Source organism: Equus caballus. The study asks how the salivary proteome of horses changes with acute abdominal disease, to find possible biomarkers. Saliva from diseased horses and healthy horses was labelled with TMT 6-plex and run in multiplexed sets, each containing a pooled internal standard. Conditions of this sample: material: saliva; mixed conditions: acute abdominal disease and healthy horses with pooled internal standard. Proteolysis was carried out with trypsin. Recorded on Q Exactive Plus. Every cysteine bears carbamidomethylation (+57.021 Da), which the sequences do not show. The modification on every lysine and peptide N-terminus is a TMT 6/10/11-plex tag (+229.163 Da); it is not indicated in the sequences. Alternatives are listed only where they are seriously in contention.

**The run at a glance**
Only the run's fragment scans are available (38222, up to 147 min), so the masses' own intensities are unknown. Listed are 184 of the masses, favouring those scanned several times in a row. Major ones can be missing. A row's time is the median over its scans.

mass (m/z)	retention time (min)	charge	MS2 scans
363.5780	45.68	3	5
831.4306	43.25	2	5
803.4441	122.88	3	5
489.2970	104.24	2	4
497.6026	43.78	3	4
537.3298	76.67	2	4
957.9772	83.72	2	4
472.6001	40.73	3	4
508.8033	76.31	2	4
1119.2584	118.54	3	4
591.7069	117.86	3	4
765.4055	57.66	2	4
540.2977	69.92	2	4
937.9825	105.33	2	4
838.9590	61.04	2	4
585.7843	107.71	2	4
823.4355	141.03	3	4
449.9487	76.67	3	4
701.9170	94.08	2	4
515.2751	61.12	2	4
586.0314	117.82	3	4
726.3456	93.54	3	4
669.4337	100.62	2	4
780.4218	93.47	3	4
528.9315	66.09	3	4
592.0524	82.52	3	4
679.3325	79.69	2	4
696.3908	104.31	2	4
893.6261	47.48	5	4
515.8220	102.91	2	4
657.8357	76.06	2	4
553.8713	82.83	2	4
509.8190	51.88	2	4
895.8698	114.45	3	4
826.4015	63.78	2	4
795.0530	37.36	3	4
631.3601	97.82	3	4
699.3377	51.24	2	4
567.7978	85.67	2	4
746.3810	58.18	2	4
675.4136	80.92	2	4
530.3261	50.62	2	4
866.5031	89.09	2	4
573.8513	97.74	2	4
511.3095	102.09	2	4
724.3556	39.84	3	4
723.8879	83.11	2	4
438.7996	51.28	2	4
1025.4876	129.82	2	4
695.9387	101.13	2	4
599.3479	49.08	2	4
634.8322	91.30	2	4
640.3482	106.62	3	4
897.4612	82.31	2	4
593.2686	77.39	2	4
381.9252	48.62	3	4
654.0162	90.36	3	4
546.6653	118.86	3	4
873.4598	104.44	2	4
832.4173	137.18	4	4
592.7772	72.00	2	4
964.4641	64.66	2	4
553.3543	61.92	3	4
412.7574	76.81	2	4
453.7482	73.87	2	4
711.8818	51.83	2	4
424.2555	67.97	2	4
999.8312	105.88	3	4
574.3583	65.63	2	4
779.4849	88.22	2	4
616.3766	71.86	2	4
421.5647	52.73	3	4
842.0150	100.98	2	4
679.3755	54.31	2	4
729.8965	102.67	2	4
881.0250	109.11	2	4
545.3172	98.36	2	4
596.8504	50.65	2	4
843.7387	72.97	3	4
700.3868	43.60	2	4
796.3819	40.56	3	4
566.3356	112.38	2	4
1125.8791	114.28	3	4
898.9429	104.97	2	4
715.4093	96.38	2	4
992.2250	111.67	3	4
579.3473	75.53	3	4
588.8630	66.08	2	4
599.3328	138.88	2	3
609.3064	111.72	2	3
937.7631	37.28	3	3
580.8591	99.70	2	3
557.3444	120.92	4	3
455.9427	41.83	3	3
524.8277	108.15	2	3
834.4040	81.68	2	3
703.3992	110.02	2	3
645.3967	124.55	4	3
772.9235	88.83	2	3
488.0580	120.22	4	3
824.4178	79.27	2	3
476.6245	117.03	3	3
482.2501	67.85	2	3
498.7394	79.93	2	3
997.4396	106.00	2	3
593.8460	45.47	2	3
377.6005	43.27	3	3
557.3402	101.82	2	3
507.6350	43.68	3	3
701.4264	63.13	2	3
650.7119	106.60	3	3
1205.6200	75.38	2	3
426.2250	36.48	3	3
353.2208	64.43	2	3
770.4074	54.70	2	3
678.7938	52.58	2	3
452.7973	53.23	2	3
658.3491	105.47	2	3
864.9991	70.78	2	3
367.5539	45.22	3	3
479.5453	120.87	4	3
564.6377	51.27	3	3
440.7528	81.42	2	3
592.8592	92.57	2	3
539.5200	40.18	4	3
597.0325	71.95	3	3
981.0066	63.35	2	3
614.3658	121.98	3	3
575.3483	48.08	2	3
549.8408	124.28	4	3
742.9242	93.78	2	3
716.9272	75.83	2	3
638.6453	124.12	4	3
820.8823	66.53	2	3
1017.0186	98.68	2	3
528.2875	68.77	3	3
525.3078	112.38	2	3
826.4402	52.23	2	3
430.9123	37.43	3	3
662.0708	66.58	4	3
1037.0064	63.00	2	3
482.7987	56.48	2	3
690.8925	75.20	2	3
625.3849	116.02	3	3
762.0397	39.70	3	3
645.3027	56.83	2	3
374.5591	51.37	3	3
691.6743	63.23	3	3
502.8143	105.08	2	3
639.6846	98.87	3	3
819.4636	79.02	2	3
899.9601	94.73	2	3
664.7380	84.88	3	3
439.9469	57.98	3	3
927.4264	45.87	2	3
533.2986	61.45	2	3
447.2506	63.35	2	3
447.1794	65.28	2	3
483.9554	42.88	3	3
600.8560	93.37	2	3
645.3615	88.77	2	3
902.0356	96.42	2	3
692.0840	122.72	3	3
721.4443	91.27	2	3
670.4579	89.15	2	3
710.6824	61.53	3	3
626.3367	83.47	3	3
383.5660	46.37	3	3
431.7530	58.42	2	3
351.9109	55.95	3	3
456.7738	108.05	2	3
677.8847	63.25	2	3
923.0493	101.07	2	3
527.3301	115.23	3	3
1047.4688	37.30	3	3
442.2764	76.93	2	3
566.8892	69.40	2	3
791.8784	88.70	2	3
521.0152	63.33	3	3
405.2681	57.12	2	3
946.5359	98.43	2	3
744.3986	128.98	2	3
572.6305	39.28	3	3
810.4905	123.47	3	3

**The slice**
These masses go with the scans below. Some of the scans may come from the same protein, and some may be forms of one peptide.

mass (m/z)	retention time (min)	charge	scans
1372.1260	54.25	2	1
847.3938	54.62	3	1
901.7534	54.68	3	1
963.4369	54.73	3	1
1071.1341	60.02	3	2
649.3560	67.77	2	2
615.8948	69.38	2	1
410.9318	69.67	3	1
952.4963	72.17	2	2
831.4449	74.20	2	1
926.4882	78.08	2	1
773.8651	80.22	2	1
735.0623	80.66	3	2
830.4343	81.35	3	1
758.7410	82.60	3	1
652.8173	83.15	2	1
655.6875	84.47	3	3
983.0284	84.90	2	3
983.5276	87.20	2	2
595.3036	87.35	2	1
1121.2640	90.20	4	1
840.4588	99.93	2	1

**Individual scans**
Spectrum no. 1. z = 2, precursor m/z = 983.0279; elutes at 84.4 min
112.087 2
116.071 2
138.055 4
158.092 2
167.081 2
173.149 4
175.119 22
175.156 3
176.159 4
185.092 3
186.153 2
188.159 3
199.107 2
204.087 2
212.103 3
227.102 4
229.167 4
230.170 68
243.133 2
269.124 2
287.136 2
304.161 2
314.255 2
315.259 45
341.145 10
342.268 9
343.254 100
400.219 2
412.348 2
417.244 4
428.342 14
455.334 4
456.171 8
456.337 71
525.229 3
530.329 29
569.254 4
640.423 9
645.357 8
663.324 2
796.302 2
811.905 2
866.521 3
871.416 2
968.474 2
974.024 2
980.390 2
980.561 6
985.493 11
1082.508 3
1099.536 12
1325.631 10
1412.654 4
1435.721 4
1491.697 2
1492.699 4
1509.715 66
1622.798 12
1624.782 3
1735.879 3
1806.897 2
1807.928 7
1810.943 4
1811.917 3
Peak labels:
112.087 → immonium R-NH3
158.092 → y1-NH3
167.081 → int(PS-H2O)
175.119 → y1
185.092 → int(PS)
199.107 → int(PE-CO)
212.103 → int(NP)
227.102 → int(PE)
230.170 → intact tag
243.133 → int(LE)
287.136 → y2-NH3
304.161 → y2
315.259 → a1
341.145 → int(PEN)
343.254 → b1
400.219 → y3-NH3
417.244 → y3
428.342 → a2
456.171 → int(PNED)
456.337 → b2
525.229 → int(PSPEN)
530.329 → y4
569.254 → int(PNEDI)
640.423 → b4
645.357 → y5
663.324 → y11++
811.905 → y14++
866.521 → b6
871.416 → y7-NH3
968.474 → y8-NH3
974.024 → p-H2O++
980.561 → b7
985.493 → y8
1082.508 → y9-NH3
1099.536 → y9
1325.631 → y11
1412.654 → y12
1435.721 → b11
1491.697 → y13-H2O
1492.699 → y13-NH3
1509.715 → y13
1622.798 → y14
Best match: IIPSPENPNEDILER
ID confidence: almost certain
Source protein: Joining chain of multimeric IgA and IgM (A0A9L0RV55)

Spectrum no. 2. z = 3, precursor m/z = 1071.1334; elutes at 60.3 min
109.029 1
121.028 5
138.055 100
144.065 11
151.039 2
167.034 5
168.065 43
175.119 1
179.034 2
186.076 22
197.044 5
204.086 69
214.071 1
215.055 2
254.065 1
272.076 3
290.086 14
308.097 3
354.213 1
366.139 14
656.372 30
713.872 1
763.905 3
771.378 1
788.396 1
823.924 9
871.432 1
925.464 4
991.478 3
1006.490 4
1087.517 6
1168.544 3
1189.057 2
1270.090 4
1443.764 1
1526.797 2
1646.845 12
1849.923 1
Peak labels:
138.055 → HexNAc fragment oxonium
144.065 → HexNAc fragment oxonium
168.065 → HexNAc-2H2O oxonium
175.119 → y1
186.076 → HexNAc-H2O oxonium
204.086 → HexNAc oxonium
290.086 → NeuGc-H2O oxonium
308.097 → NeuGc oxonium
354.213 → y3-NH3
366.139 → HexHexNAc oxonium
656.372 → y6
771.378 → b5-NH3
788.396 → b5
823.924 → Y1++
925.464 → Y2++
1006.490 → Y3++
1087.517 → Y4++
1168.544 → Y5++
1443.764 → Y0
1646.845 → Y1
1849.923 → Y2
Best match: EN(HexNAc4Hex4NeuGc1)ISDPTSPVR
ID confidence: highly likely
Source protein: Joining chain of multimeric IgA and IgM (A0A9L0RV55)

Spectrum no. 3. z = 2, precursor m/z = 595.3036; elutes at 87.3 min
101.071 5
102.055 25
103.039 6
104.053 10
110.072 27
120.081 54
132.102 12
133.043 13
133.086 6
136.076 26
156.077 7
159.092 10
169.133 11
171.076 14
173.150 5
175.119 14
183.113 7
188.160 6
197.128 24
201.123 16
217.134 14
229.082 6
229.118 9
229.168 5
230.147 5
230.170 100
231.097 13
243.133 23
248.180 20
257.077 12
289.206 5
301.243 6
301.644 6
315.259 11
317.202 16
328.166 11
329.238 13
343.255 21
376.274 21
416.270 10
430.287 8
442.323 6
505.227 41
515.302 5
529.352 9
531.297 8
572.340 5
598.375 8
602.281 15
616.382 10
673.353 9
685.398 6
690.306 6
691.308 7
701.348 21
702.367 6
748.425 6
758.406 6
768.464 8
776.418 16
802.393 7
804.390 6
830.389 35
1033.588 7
Peak labels:
102.055 → immonium E
132.102 → y1
133.043 → immonium C(cam)
230.170 → intact tag
243.133 → y2-H2O
505.227 → b2
602.281 → b3
673.353 → a4
701.348 → b4
802.393 → a5
830.389 → b5
Best match: CDPVEVEL
ID confidence: almost certain
Source protein: Joining chain of multimeric IgA and IgM (A0A9L0RV55)

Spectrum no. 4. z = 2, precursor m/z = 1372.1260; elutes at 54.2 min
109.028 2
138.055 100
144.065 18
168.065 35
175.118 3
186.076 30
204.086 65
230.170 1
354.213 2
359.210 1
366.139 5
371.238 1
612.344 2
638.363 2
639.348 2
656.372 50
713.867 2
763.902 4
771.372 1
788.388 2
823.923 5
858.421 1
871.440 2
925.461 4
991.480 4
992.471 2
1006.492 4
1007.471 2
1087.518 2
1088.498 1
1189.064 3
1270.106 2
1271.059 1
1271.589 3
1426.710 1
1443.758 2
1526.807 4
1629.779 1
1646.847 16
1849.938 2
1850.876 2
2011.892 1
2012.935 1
Peak labels:
138.055 → HexNAc fragment oxonium
144.065 → HexNAc fragment oxonium
168.065 → HexNAc-2H2O oxonium
175.118 → y1
186.076 → HexNAc-H2O oxonium
204.086 → HexNAc oxonium
230.170 → intact tag
354.213 → y3-NH3
359.210 → b1
366.139 → HexHexNAc oxonium
371.238 → y3
638.363 → y6-H2O
639.348 → y6-NH3
656.372 → y6
771.372 → b5-NH3
788.388 → b5
823.923 → Y1++
858.421 → y8
925.461 → Y2++
1006.492 → Y3++
1087.518 → Y4++
1443.758 → Y0
1646.847 → Y1
1849.938 → Y2
Best match: EN(HexNAc4Hex3)ISDPTSPVR as its M+1 isotope
ID confidence: highly likely
Source protein: Joining chain of multimeric IgA and IgM (A0A9L0RV55)

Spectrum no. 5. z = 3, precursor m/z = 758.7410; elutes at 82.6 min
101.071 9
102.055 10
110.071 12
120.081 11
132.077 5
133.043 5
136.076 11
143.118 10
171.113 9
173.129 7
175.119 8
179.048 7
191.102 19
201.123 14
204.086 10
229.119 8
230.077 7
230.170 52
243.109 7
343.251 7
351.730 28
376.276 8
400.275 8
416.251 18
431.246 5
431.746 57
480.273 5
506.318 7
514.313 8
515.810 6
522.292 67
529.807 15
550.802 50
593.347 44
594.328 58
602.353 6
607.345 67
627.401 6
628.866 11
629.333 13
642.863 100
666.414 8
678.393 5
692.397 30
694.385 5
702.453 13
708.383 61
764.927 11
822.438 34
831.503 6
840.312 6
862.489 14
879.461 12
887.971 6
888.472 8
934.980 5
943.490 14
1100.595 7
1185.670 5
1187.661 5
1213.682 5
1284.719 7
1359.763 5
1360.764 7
Peak labels:
101.071 → immonium Q
102.055 → immonium E
133.043 → immonium C(cam)
191.102 → y2
230.170 → intact tag
431.746 → b3++
480.273 → b4++
529.807 → b5++
594.328 → b6++
708.383 → b8++
764.927 → b9++
822.438 → b10++
862.489 → b3
879.461 → b11++
934.980 → b12-NH3++
943.490 → b12++
Best match: KCDPVEVELDNQVVTA
ID confidence: highly likely
Could also be: KDCPVEVELDNQVVTA, less likely
Source protein: Joining chain of multimeric IgA and IgM (A0A9L0RV55)

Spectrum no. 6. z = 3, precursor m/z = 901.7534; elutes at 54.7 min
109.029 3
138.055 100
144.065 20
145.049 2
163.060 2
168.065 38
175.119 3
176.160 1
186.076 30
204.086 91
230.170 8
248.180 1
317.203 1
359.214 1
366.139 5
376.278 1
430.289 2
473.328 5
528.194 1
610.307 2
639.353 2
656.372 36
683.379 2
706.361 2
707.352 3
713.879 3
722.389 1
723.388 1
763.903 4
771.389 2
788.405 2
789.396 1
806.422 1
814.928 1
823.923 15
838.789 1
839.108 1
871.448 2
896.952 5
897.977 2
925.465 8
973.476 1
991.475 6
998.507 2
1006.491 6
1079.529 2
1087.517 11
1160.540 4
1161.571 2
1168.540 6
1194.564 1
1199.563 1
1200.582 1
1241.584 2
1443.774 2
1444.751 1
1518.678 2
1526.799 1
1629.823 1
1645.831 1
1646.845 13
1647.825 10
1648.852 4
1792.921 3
Peak labels:
138.055 → HexNAc fragment oxonium
144.065 → HexNAc fragment oxonium
168.065 → HexNAc-2H2O oxonium
175.119 → y1
186.076 → HexNAc-H2O oxonium
204.086 → HexNAc oxonium
230.170 → intact tag
359.214 → b1
366.139 → HexHexNAc oxonium
528.194 → Hex2HexNAc oxonium
639.353 → y6-NH3
656.372 → y6
722.389 → Y0++
771.389 → y7
788.405 → b5
823.923 → Y1++
925.465 → Y2++
1006.491 → Y3++
1087.517 → Y4++
1168.540 → Y5++
1443.774 → Y0
1646.845 → Y1
Best match: ENISDPTSPVR carrying about 1257 Da of N-glycan of unsettled composition, taking the precursor as the M+2 isotope peak
ID confidence: highly likely
Source protein: Joining chain of multimeric IgA and IgM (A0A9L0RV55)

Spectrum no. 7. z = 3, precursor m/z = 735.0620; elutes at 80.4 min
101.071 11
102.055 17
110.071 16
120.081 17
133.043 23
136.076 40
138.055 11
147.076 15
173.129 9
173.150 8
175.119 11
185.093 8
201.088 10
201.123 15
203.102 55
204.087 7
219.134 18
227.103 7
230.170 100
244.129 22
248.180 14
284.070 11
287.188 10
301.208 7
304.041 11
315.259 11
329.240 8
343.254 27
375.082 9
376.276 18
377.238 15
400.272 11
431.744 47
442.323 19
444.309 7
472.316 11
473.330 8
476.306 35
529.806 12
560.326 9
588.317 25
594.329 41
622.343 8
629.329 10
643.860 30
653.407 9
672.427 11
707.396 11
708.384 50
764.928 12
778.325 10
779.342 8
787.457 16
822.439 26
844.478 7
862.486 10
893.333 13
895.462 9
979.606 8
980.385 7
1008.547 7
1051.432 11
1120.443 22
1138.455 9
Relative to scan 5, this peptide measures about 71.04 Da lighter. The peaks in common include that scan's b3, b3++, b5++, b6++, b8++, b9++ and b10++.
Peak labels:
101.071 → immonium Q
102.055 → y1-H2O
133.043 → immonium C(cam)
201.123 → y2-H2O
219.134 → y2
230.170 → intact tag
431.744 → b3++
529.806 → b5++
594.329 → b6++
643.860 → b7++
708.384 → b8++
764.928 → b9++
822.439 → b10++
844.478 → b3-H2O
862.486 → b3
Best match: KCDPVEVELDNQVVT
ID confidence: almost certain
Source protein: Joining chain of multimeric IgA and IgM (A0A9L0RV55)

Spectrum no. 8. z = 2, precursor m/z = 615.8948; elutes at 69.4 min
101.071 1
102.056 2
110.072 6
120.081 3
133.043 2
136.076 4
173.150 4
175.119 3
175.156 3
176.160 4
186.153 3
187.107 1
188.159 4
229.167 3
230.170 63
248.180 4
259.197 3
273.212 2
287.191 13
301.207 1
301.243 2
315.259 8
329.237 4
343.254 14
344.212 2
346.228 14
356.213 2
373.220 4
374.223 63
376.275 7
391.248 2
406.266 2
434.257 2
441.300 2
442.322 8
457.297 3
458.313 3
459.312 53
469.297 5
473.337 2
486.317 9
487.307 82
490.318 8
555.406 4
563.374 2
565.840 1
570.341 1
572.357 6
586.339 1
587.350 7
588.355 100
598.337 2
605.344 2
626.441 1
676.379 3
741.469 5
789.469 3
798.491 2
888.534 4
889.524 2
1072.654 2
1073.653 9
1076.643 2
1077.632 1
Peak labels:
230.170 → intact tag
315.259 → a1
343.254 → b1
376.275 → y1
442.322 → b2
490.318 → y2
555.406 → b3
605.344 → y3
626.441 → b4
676.379 → y4
741.469 → b5
789.469 → y5
888.534 → y6
Best match: IVLADNK
ID confidence: highly likely
Source protein: Joining chain of multimeric IgA and IgM (A0A9L0RV55)

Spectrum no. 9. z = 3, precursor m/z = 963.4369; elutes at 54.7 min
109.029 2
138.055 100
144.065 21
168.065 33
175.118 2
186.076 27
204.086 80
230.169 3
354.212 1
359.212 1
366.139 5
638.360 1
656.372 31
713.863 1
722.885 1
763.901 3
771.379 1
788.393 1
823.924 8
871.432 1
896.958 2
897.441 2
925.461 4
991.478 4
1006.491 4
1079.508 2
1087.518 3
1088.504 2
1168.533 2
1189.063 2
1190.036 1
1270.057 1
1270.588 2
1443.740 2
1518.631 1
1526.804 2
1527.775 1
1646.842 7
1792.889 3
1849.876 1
Peak labels:
138.055 → HexNAc fragment oxonium
144.065 → HexNAc fragment oxonium
168.065 → HexNAc-2H2O oxonium
175.118 → y1
186.076 → HexNAc-H2O oxonium
204.086 → HexNAc oxonium
230.169 → intact tag
354.212 → y3-NH3
359.212 → b1
366.139 → HexHexNAc oxonium
638.360 → y6-H2O
656.372 → y6
771.379 → b5-NH3
788.393 → b5
823.924 → Y1++
896.958 → Y1+Fuc++
925.461 → Y2++
1006.491 → Y3++
1087.518 → Y4++
1168.533 → Y5++
1443.740 → Y0
1646.842 → Y1
1792.889 → Y1+Fuc
Best match: EN(HexNAc4Hex3Fuc1)ISDPTSPVR
ID confidence: highly likely
Source protein: Joining chain of multimeric IgA and IgM (A0A9L0RV55)

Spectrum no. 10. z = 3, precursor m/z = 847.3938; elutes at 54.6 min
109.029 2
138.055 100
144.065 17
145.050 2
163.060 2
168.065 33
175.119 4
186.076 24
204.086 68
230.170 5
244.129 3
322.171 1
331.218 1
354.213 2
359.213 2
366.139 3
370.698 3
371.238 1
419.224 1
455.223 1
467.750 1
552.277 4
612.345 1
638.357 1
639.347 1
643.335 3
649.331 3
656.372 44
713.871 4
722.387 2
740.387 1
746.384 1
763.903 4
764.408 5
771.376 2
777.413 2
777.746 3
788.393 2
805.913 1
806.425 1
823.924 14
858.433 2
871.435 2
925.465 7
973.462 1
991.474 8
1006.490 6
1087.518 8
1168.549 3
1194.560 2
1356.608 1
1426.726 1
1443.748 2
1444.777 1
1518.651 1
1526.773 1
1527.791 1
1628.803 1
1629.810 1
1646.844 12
Peak labels:
138.055 → HexNAc fragment oxonium
144.065 → HexNAc fragment oxonium
168.065 → HexNAc-2H2O oxonium
175.119 → y1
186.076 → HexNAc-H2O oxonium
204.086 → HexNAc oxonium
230.170 → intact tag
331.218 → a1
354.213 → y3-NH3
359.213 → b1
366.139 → HexHexNAc oxonium
371.238 → y3
638.357 → y6-H2O
639.347 → y6-NH3
656.372 → y6
722.387 → Y0++
771.376 → b5-NH3
788.393 → b5
823.924 → Y1++
858.433 → y8
925.465 → Y2++
1006.490 → Y3++
1087.518 → Y4++
1168.549 → Y5++
1443.748 → Y0
1646.844 → Y1
Best match: EN(HexNAc3Hex3)ISDPTSPVR as its M+1 isotope
ID confidence: highly likely
Source protein: Joining chain of multimeric IgA and IgM (A0A9L0RV55)

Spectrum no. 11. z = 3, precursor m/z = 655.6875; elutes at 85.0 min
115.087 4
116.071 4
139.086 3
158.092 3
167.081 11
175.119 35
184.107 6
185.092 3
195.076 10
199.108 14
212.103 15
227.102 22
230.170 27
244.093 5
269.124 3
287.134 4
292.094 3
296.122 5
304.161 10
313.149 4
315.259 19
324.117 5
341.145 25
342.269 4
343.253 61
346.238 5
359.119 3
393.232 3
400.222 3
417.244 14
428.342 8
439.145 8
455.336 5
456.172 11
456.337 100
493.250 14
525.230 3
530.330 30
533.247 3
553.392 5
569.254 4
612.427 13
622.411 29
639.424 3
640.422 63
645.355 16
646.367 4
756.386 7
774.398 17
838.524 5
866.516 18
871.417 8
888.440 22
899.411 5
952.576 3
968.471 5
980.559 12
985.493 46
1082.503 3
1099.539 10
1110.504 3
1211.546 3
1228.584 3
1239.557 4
The same neutral mass as scan 1, at another charge. Shared peaks include scan 1's b7, y1, y2, y3, y4, y5, y8 and y9.
Peak labels:
158.092 → y1-NH3
167.081 → int(PS-H2O)
175.119 → y1
184.107 → int(NP-CO)
185.092 → int(PS)
199.108 → int(PE-CO)
212.103 → int(NP)
227.102 → int(PE)
230.170 → intact tag
244.093 → int(EN)
287.134 → y2-NH3
304.161 → y2
315.259 → a1
341.145 → int(PEN)
343.253 → b1
359.119 → int(NED)
400.222 → y3-NH3
417.244 → y3
428.342 → a2
456.172 → int(PNED)
456.337 → b2
493.250 → y8++
525.230 → int(PSPEN)
530.330 → y4
553.392 → b3
569.254 → int(PNEDI)
612.427 → a4
622.411 → b4-H2O
640.422 → b4
645.355 → y5
756.386 → y6-H2O
774.398 → y6
838.524 → a6
866.516 → b6
871.417 → y7-NH3
888.440 → y7
968.471 → y8-NH3
980.559 → b7
985.493 → y8
1082.503 → y9-NH3
1099.539 → y9
1211.546 → y10-NH3
1228.584 → y10
Best match: IIPSPENPNEDILER
ID confidence: almost certain
Source protein: Joining chain of multimeric IgA and IgM (A0A9L0RV55)

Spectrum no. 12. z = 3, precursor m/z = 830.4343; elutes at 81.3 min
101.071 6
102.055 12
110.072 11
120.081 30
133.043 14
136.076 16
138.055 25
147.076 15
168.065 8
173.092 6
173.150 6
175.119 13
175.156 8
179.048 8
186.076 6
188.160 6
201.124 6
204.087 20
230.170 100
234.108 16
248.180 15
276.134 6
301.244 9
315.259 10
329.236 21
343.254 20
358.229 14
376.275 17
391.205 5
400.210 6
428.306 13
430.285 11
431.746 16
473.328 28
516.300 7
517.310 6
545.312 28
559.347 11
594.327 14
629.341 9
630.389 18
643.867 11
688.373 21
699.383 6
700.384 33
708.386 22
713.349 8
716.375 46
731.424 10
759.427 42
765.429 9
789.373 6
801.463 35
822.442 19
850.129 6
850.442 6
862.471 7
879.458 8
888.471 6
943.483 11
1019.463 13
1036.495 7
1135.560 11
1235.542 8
Compared with scan 5, this peptide measures about 215.08 Da heavier. Shared peaks include that scan's b3, b3++, b6++, b8++, b10++, b11++ and b12++.
Peak labels:
101.071 → immonium Q
102.055 → immonium E
133.043 → immonium C(cam)
147.076 → y1
230.170 → intact tag
234.108 → y2
431.746 → b3++
594.327 → b6++
643.867 → b7++
699.383 → b8-H2O++
708.386 → b8++
822.442 → b10++
862.471 → b3
879.458 → b11++
943.483 → b12++
Best match: KCDPVEVELDNQVVTASQ
ID confidence: highly likely
Source protein: Joining chain of multimeric IgA and IgM (A0A9L0RV55)

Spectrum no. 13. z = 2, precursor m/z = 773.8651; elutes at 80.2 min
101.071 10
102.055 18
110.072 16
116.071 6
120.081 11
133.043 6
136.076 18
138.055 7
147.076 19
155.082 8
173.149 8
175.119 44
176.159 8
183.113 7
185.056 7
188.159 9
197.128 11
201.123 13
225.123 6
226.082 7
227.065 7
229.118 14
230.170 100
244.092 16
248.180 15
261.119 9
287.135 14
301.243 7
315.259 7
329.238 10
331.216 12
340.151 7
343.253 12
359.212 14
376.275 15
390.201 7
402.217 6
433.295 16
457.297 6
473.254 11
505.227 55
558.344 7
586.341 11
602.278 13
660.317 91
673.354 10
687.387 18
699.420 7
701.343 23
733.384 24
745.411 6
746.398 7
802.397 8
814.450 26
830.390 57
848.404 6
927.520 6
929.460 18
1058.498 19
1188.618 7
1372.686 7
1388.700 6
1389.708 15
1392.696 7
Against scan 3, the neutral mass is about 357.12 Da heavier. Recurring here: scan 3's b2, b3, b4 and b5.
Peak labels:
101.071 → immonium Q
102.055 → immonium E
133.043 → immonium C(cam)
147.076 → y1
230.170 → intact tag
244.092 → y2-NH3
261.119 → y2
390.201 → b1
505.227 → b2
602.278 → b3
673.354 → a4
701.343 → b4
802.397 → a5
830.390 → b5
929.460 → b6
1058.498 → b7
Best match: CDPVEVELDNQ
ID confidence: almost certain
Source protein: Joining chain of multimeric IgA and IgM (A0A9L0RV55)

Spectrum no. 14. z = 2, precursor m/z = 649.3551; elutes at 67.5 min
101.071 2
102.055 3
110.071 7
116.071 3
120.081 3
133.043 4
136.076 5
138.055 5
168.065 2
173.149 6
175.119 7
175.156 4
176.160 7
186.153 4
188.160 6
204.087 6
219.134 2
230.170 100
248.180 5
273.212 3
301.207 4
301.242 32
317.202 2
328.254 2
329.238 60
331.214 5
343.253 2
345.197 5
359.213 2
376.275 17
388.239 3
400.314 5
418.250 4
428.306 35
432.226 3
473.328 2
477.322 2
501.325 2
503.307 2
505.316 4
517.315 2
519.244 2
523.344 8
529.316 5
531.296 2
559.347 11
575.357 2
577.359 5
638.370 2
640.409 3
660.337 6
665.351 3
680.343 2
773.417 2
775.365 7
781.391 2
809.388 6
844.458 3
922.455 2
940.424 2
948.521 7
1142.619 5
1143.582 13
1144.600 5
Peak labels:
102.055 → immonium E
120.081 → immonium F
230.170 → intact tag
317.202 → a1
345.197 → b1
376.275 → y1
432.226 → b2
503.307 → a3
523.344 → y2
531.296 → b3
638.370 → y3
660.337 → b4
775.365 → b5
Best match: DSVEDFK
ID confidence: more likely than not

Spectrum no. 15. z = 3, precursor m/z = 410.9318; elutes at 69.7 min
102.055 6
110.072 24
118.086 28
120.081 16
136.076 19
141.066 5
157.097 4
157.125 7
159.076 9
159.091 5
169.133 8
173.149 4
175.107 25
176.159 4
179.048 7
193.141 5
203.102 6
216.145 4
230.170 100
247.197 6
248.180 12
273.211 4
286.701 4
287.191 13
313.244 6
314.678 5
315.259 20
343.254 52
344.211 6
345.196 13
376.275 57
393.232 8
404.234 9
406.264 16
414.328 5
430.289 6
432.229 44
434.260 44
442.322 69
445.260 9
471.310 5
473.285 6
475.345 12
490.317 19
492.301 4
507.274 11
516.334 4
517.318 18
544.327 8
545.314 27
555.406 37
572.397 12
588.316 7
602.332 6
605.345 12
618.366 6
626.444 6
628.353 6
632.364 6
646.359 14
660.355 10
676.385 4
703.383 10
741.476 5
The same neutral mass as scan 8, at another charge and at about the same time. Shared peaks include that scan's b2, b3, b4, b5, y1, y2, y3 and y4.
Peak labels:
230.170 → intact tag
315.259 → a1
343.254 → b1
376.275 → y1
414.328 → a2
442.322 → b2
490.317 → y2
555.406 → b3
588.316 → y3-NH3
605.345 → y3
626.444 → b4
676.385 → y4
741.476 → b5
Best match: IVLADNK
ID confidence: almost certain
Source protein: Joining chain of multimeric IgA and IgM (A0A9L0RV55)

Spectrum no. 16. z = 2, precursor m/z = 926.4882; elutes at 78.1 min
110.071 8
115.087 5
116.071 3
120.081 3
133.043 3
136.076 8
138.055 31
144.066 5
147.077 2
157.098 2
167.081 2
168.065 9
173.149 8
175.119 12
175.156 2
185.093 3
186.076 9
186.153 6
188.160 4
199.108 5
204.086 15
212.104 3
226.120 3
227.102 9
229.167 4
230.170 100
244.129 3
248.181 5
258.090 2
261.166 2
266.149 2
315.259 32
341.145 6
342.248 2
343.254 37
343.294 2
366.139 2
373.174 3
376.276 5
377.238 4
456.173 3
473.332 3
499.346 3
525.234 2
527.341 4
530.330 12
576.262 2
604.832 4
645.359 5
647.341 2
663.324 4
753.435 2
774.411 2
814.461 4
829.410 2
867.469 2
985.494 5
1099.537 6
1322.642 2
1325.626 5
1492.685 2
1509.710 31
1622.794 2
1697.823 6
Compared with scan 11, the neutral mass is about 113.08 Da lighter. Recurring here: scan 11's b1, y1, y4, y5, y8 and y9. Shifted by that mass: that scan's b4 to 527.341 (b3 here), b6 to 753.435 (b5 here), b7 to 867.469 (b6 here).
Peak labels:
175.119 → y1
230.170 → intact tag
315.259 → a1
341.145 → int(PEN)
343.254 → b1
456.173 → int(PNED)
499.346 → a3
525.234 → int(PSPEN)
527.341 → b3
530.330 → y4
645.359 → y5
663.324 → y11++
753.435 → b5
867.469 → b6
985.494 → y8
1099.537 → y9
1322.642 → b10
1325.626 → y11
1492.685 → y13-NH3
1509.710 → y13
Best match: IPSPENPNEDILER
ID confidence: almost certain
Source protein: Joining chain of multimeric IgA and IgM (A0A9L0RV55)

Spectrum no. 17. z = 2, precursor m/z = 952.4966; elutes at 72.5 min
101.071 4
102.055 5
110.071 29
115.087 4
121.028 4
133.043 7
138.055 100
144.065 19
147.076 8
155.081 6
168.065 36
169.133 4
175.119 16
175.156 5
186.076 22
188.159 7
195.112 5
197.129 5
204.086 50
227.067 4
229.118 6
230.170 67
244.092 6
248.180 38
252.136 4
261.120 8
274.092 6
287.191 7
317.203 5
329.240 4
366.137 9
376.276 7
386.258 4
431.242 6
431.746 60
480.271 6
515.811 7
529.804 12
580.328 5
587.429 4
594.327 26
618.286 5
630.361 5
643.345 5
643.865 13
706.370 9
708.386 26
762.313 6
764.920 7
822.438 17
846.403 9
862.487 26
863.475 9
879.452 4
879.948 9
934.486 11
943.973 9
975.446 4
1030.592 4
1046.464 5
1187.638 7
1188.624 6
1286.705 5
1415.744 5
Compared with scan 7, this peptide measures about 299.19 Da lighter. Recurring here: scan 7's b3, b6++, b7++, b8++, b9++ and b10++.
Peak labels:
101.071 → immonium Q
102.055 → immonium E
133.043 → immonium C(cam)
147.076 → y1
230.170 → intact tag
244.092 → y2-NH3
261.120 → y2
587.429 → b1
594.327 → b6++
643.865 → b7++
708.386 → b8++
764.920 → b9++
822.438 → b10++
862.487 → b3
879.452 → b11++
943.973 → p-NH3++
1187.638 → b6
1286.705 → b7
1415.744 → b8
Best match: KCDPVEVELDNQ
ID confidence: almost certain
Source protein: Joining chain of multimeric IgA and IgM (A0A9L0RV55)

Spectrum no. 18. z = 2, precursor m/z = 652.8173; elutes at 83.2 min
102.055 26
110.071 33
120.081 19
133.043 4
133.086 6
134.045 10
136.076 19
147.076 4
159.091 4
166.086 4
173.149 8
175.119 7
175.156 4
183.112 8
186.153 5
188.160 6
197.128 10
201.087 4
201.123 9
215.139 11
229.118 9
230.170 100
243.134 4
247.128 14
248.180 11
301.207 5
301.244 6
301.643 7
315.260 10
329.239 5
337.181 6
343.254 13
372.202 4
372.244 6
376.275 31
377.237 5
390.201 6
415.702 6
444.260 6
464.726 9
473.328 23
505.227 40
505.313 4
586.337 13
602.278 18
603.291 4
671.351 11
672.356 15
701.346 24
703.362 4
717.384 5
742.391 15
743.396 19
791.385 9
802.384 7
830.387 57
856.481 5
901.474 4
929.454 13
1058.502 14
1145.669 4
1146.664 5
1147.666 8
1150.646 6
Against scan 3, the neutral mass is about 115.03 Da heavier. Recurring here: scan 3's b2, b3, b4 and b5. Shifted by that mass: that scan's y1 to 247.128 (y2 here).
Peak labels:
102.055 → immonium E
133.043 → immonium C(cam)
134.045 → y1
229.118 → y2-H2O
230.170 → intact tag
247.128 → y2
390.201 → b1
505.227 → b2
602.278 → b3
701.346 → b4
830.387 → b5
929.454 → b6
1058.502 → b7
Best match: CDPVEVELD
ID confidence: almost certain
Source protein: Joining chain of multimeric IgA and IgM (A0A9L0RV55)

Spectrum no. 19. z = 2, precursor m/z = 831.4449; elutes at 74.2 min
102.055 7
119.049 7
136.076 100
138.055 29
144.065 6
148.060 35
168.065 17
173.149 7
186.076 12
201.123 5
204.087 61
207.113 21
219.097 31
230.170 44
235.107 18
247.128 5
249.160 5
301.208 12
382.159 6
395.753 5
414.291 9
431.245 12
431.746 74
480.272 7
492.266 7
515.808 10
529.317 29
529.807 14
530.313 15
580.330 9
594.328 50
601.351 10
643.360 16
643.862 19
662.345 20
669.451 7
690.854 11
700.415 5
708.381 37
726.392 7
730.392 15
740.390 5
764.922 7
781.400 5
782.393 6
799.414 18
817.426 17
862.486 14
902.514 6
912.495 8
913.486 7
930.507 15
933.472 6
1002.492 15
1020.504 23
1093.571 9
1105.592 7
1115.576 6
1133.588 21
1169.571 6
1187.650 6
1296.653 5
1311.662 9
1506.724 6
Compared with scan 17, this peptide measures about 242.10 Da lighter. Shared peaks include that scan's b3, b6, b6++, b7++, b8++ and b9++.
Peak labels:
102.055 → immonium E
230.170 → intact tag
247.128 → y2
529.807 → b5++
530.313 → b5++ M+1
594.328 → b6++
643.862 → b7++
708.381 → b8++
764.922 → b9++
782.393 → y7-H2O
862.486 → b3
1187.650 → b6
Best match: KCDPVEVELD
ID confidence: almost certain
Source protein: Joining chain of multimeric IgA and IgM (A0A9L0RV55)

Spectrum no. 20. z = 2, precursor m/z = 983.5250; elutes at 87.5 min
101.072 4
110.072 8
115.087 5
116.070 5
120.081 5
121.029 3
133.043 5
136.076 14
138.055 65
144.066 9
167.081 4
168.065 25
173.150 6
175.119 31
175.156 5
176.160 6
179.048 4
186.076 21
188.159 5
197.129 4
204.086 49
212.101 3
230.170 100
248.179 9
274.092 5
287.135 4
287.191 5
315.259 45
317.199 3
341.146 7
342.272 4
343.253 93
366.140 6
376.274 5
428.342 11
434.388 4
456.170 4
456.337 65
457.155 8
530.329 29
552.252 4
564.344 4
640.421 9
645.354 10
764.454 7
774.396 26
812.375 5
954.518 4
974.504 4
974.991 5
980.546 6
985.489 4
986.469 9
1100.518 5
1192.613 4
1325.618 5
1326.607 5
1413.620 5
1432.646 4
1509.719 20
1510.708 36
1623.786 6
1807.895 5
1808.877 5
Relative to scan 1, this peptide measures about 0.99 Da heavier. Shared peaks include scan 1's b1, b2, b4, b7, y1, y4 and y5. Moved by the same mass: that scan's y8 to 986.469, y9 to 1100.518, y11 to 1326.607, y13 to 1510.708, y14 to 1623.786.
Peak labels:
175.119 → y1
212.101 → int(NP)
230.170 → intact tag
287.135 → y2-NH3
315.259 → a1
341.146 → int(PEN)
343.253 → b1
428.342 → a2
456.170 → int(ENPN(deam))
456.337 → b2
457.155 → int(PN(deam)ED)
530.329 → y4
640.421 → b4
645.354 → y5
774.396 → y6
974.504 → p-H2O++
974.991 → p-NH3++
980.546 → b7
986.469 → y8
1100.518 → y9
1326.607 → y11
1510.708 → y13
1623.786 → y14
Best match: IIPSPENPN(deam)EDILER
ID confidence: almost certain
Source protein: Joining chain of multimeric IgA and IgM (A0A9L0RV55)

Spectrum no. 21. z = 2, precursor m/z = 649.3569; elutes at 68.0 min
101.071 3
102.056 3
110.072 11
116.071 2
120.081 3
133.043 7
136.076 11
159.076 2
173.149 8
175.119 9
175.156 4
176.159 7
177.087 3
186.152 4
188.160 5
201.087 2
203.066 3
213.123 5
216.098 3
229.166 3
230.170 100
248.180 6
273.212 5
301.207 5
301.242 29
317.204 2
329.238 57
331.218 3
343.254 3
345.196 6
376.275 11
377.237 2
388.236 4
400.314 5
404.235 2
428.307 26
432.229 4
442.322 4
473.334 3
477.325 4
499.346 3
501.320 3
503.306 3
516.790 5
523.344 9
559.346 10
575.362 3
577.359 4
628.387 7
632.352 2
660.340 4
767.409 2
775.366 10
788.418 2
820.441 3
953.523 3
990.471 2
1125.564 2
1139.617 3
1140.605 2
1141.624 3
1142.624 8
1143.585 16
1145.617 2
Peak labels:
102.056 → immonium E
120.081 → immonium F
230.170 → intact tag
317.204 → a1
345.196 → b1
376.275 → y1
404.235 → a2
432.229 → b2
503.306 → a3
523.344 → y2
660.340 → b4
767.409 → y4
775.366 → b5
Best match: DSVEDFK
ID confidence: highly likely

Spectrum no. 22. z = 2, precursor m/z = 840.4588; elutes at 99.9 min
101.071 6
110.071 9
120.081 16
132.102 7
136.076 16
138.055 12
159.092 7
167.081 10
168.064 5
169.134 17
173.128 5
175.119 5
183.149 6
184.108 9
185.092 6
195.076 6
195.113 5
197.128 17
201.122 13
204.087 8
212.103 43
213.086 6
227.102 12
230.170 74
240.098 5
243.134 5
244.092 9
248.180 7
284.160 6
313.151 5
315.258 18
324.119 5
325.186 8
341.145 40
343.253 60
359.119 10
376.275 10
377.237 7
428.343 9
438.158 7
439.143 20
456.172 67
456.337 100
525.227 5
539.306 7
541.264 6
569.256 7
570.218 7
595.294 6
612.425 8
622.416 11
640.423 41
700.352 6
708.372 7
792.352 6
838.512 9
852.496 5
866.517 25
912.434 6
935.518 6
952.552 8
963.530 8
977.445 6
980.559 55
Against scan 11, this peptide measures about 285.14 Da lighter. Shared peaks include scan 11's b1, b2, b4, b6 and b7. Moved by the same mass: that scan's y3 to 132.102 (y1 here), y8 to 700.352 (y6 here).
Peak labels:
132.102 → y1
230.170 → intact tag
315.258 → a1
341.145 → int(PEN)
343.253 → b1
359.119 → int(NED)
428.343 → a2
456.172 → int(PNED)
456.337 → b2
525.227 → int(PSPEN)
569.256 → int(PNEDI)
612.425 → a4
622.416 → b4-H2O
640.423 → b4
700.352 → y6
866.517 → b6
963.530 → b7-NH3
980.559 → b7
Best match: IIPSPENPNEDIL
ID confidence: almost certain
Source protein: Joining chain of multimeric IgA and IgM (A0A9L0RV55)

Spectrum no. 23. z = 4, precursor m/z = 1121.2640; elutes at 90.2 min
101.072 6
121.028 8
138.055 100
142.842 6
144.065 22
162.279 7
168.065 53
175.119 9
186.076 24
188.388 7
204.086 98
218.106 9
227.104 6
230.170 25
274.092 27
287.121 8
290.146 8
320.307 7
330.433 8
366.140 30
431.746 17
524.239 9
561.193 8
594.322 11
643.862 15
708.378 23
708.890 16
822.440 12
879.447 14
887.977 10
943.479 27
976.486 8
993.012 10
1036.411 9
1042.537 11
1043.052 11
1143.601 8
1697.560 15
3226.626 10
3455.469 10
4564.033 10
Against scan 12, this peptide measures about 1992.75 Da heavier. Recurring here: scan 12's b3++, b6++, b7++, b8++, b10++, b11++ and b12++.
Peak labels:
175.119 → y1
218.106 → y3-H2O++
227.104 → y3++
230.170 → intact tag
290.146 → y2
431.746 → b3++
524.239 → y4
594.322 → b6++
643.862 → b7++
708.378 → b8++
822.440 → b10++
879.447 → b11++
943.479 → b12++
993.012 → b13++
1042.537 → b14++
1697.560 → y13
Best match: KCDPVEVELDNQVVTASQSNICDEESETCYAYDR
ID confidence: highly likely
Source protein: Joining chain of multimeric IgA and IgM (A0A9L0RV55)

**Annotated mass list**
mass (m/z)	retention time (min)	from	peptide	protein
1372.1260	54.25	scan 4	EN(HexNAc4Hex3)ISDPTSPVR as its M+1 isotope	Joining chain of multimeric IgA and IgM (A0A9L0RV55)
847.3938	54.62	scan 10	EN(HexNAc3Hex3)ISDPTSPVR as its M+1 isotope	Joining chain of multimeric IgA and IgM (A0A9L0RV55)
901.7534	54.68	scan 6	ENISDPTSPVR plus an N-glycan near 1257 Da; its composition is open, taking the precursor as the M+2 isotope peak	Joining chain of multimeric IgA and IgM (A0A9L0RV55)
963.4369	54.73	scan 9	EN(HexNAc4Hex3Fuc1)ISDPTSPVR	Joining chain of multimeric IgA and IgM (A0A9L0RV55)
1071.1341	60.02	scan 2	EN(HexNAc4Hex4NeuGc1)ISDPTSPVR	Joining chain of multimeric IgA and IgM (A0A9L0RV55)
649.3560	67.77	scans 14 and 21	DSVEDFK	-
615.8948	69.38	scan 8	IVLADNK	Joining chain of multimeric IgA and IgM (A0A9L0RV55)
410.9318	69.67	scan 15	IVLADNK	Joining chain of multimeric IgA and IgM (A0A9L0RV55)
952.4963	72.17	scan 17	KCDPVEVELDNQ	Joining chain of multimeric IgA and IgM (A0A9L0RV55)
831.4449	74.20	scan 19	KCDPVEVELD	Joining chain of multimeric IgA and IgM (A0A9L0RV55)
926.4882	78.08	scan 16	IPSPENPNEDILER	Joining chain of multimeric IgA and IgM (A0A9L0RV55)
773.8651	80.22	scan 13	CDPVEVELDNQ	Joining chain of multimeric IgA and IgM (A0A9L0RV55)
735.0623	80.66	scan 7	KCDPVEVELDNQVVT	Joining chain of multimeric IgA and IgM (A0A9L0RV55)
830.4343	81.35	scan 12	KCDPVEVELDNQVVTASQ	Joining chain of multimeric IgA and IgM (A0A9L0RV55)
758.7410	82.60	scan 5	KCDPVEVELDNQVVTA	Joining chain of multimeric IgA and IgM (A0A9L0RV55)
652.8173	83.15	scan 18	CDPVEVELD	Joining chain of multimeric IgA and IgM (A0A9L0RV55)
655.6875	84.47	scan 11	IIPSPENPNEDILER	Joining chain of multimeric IgA and IgM (A0A9L0RV55)
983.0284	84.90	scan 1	IIPSPENPNEDILER	Joining chain of multimeric IgA and IgM (A0A9L0RV55)
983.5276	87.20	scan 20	IIPSPENPN(deam)EDILER	Joining chain of multimeric IgA and IgM (A0A9L0RV55)
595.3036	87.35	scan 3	CDPVEVEL	Joining chain of multimeric IgA and IgM (A0A9L0RV55)
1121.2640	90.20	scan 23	KCDPVEVELDNQVVTASQSNICDEESETCYAYDR	Joining chain of multimeric IgA and IgM (A0A9L0RV55)
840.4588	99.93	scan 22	IIPSPENPNEDIL	Joining chain of multimeric IgA and IgM (A0A9L0RV55)

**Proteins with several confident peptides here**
- Scans 1, 2, 3, 4, 5, 6, 7, 8, 9, 10, 11, 12, 13, 15, 16, 17, 18, 19, 20, 22 and 23: 14 peptides of Joining chain of multimeric IgA and IgM (A0A9L0RV55). These scans cover residues 222-228, 238-252, 264-274 and 287-320 of its 351 residues.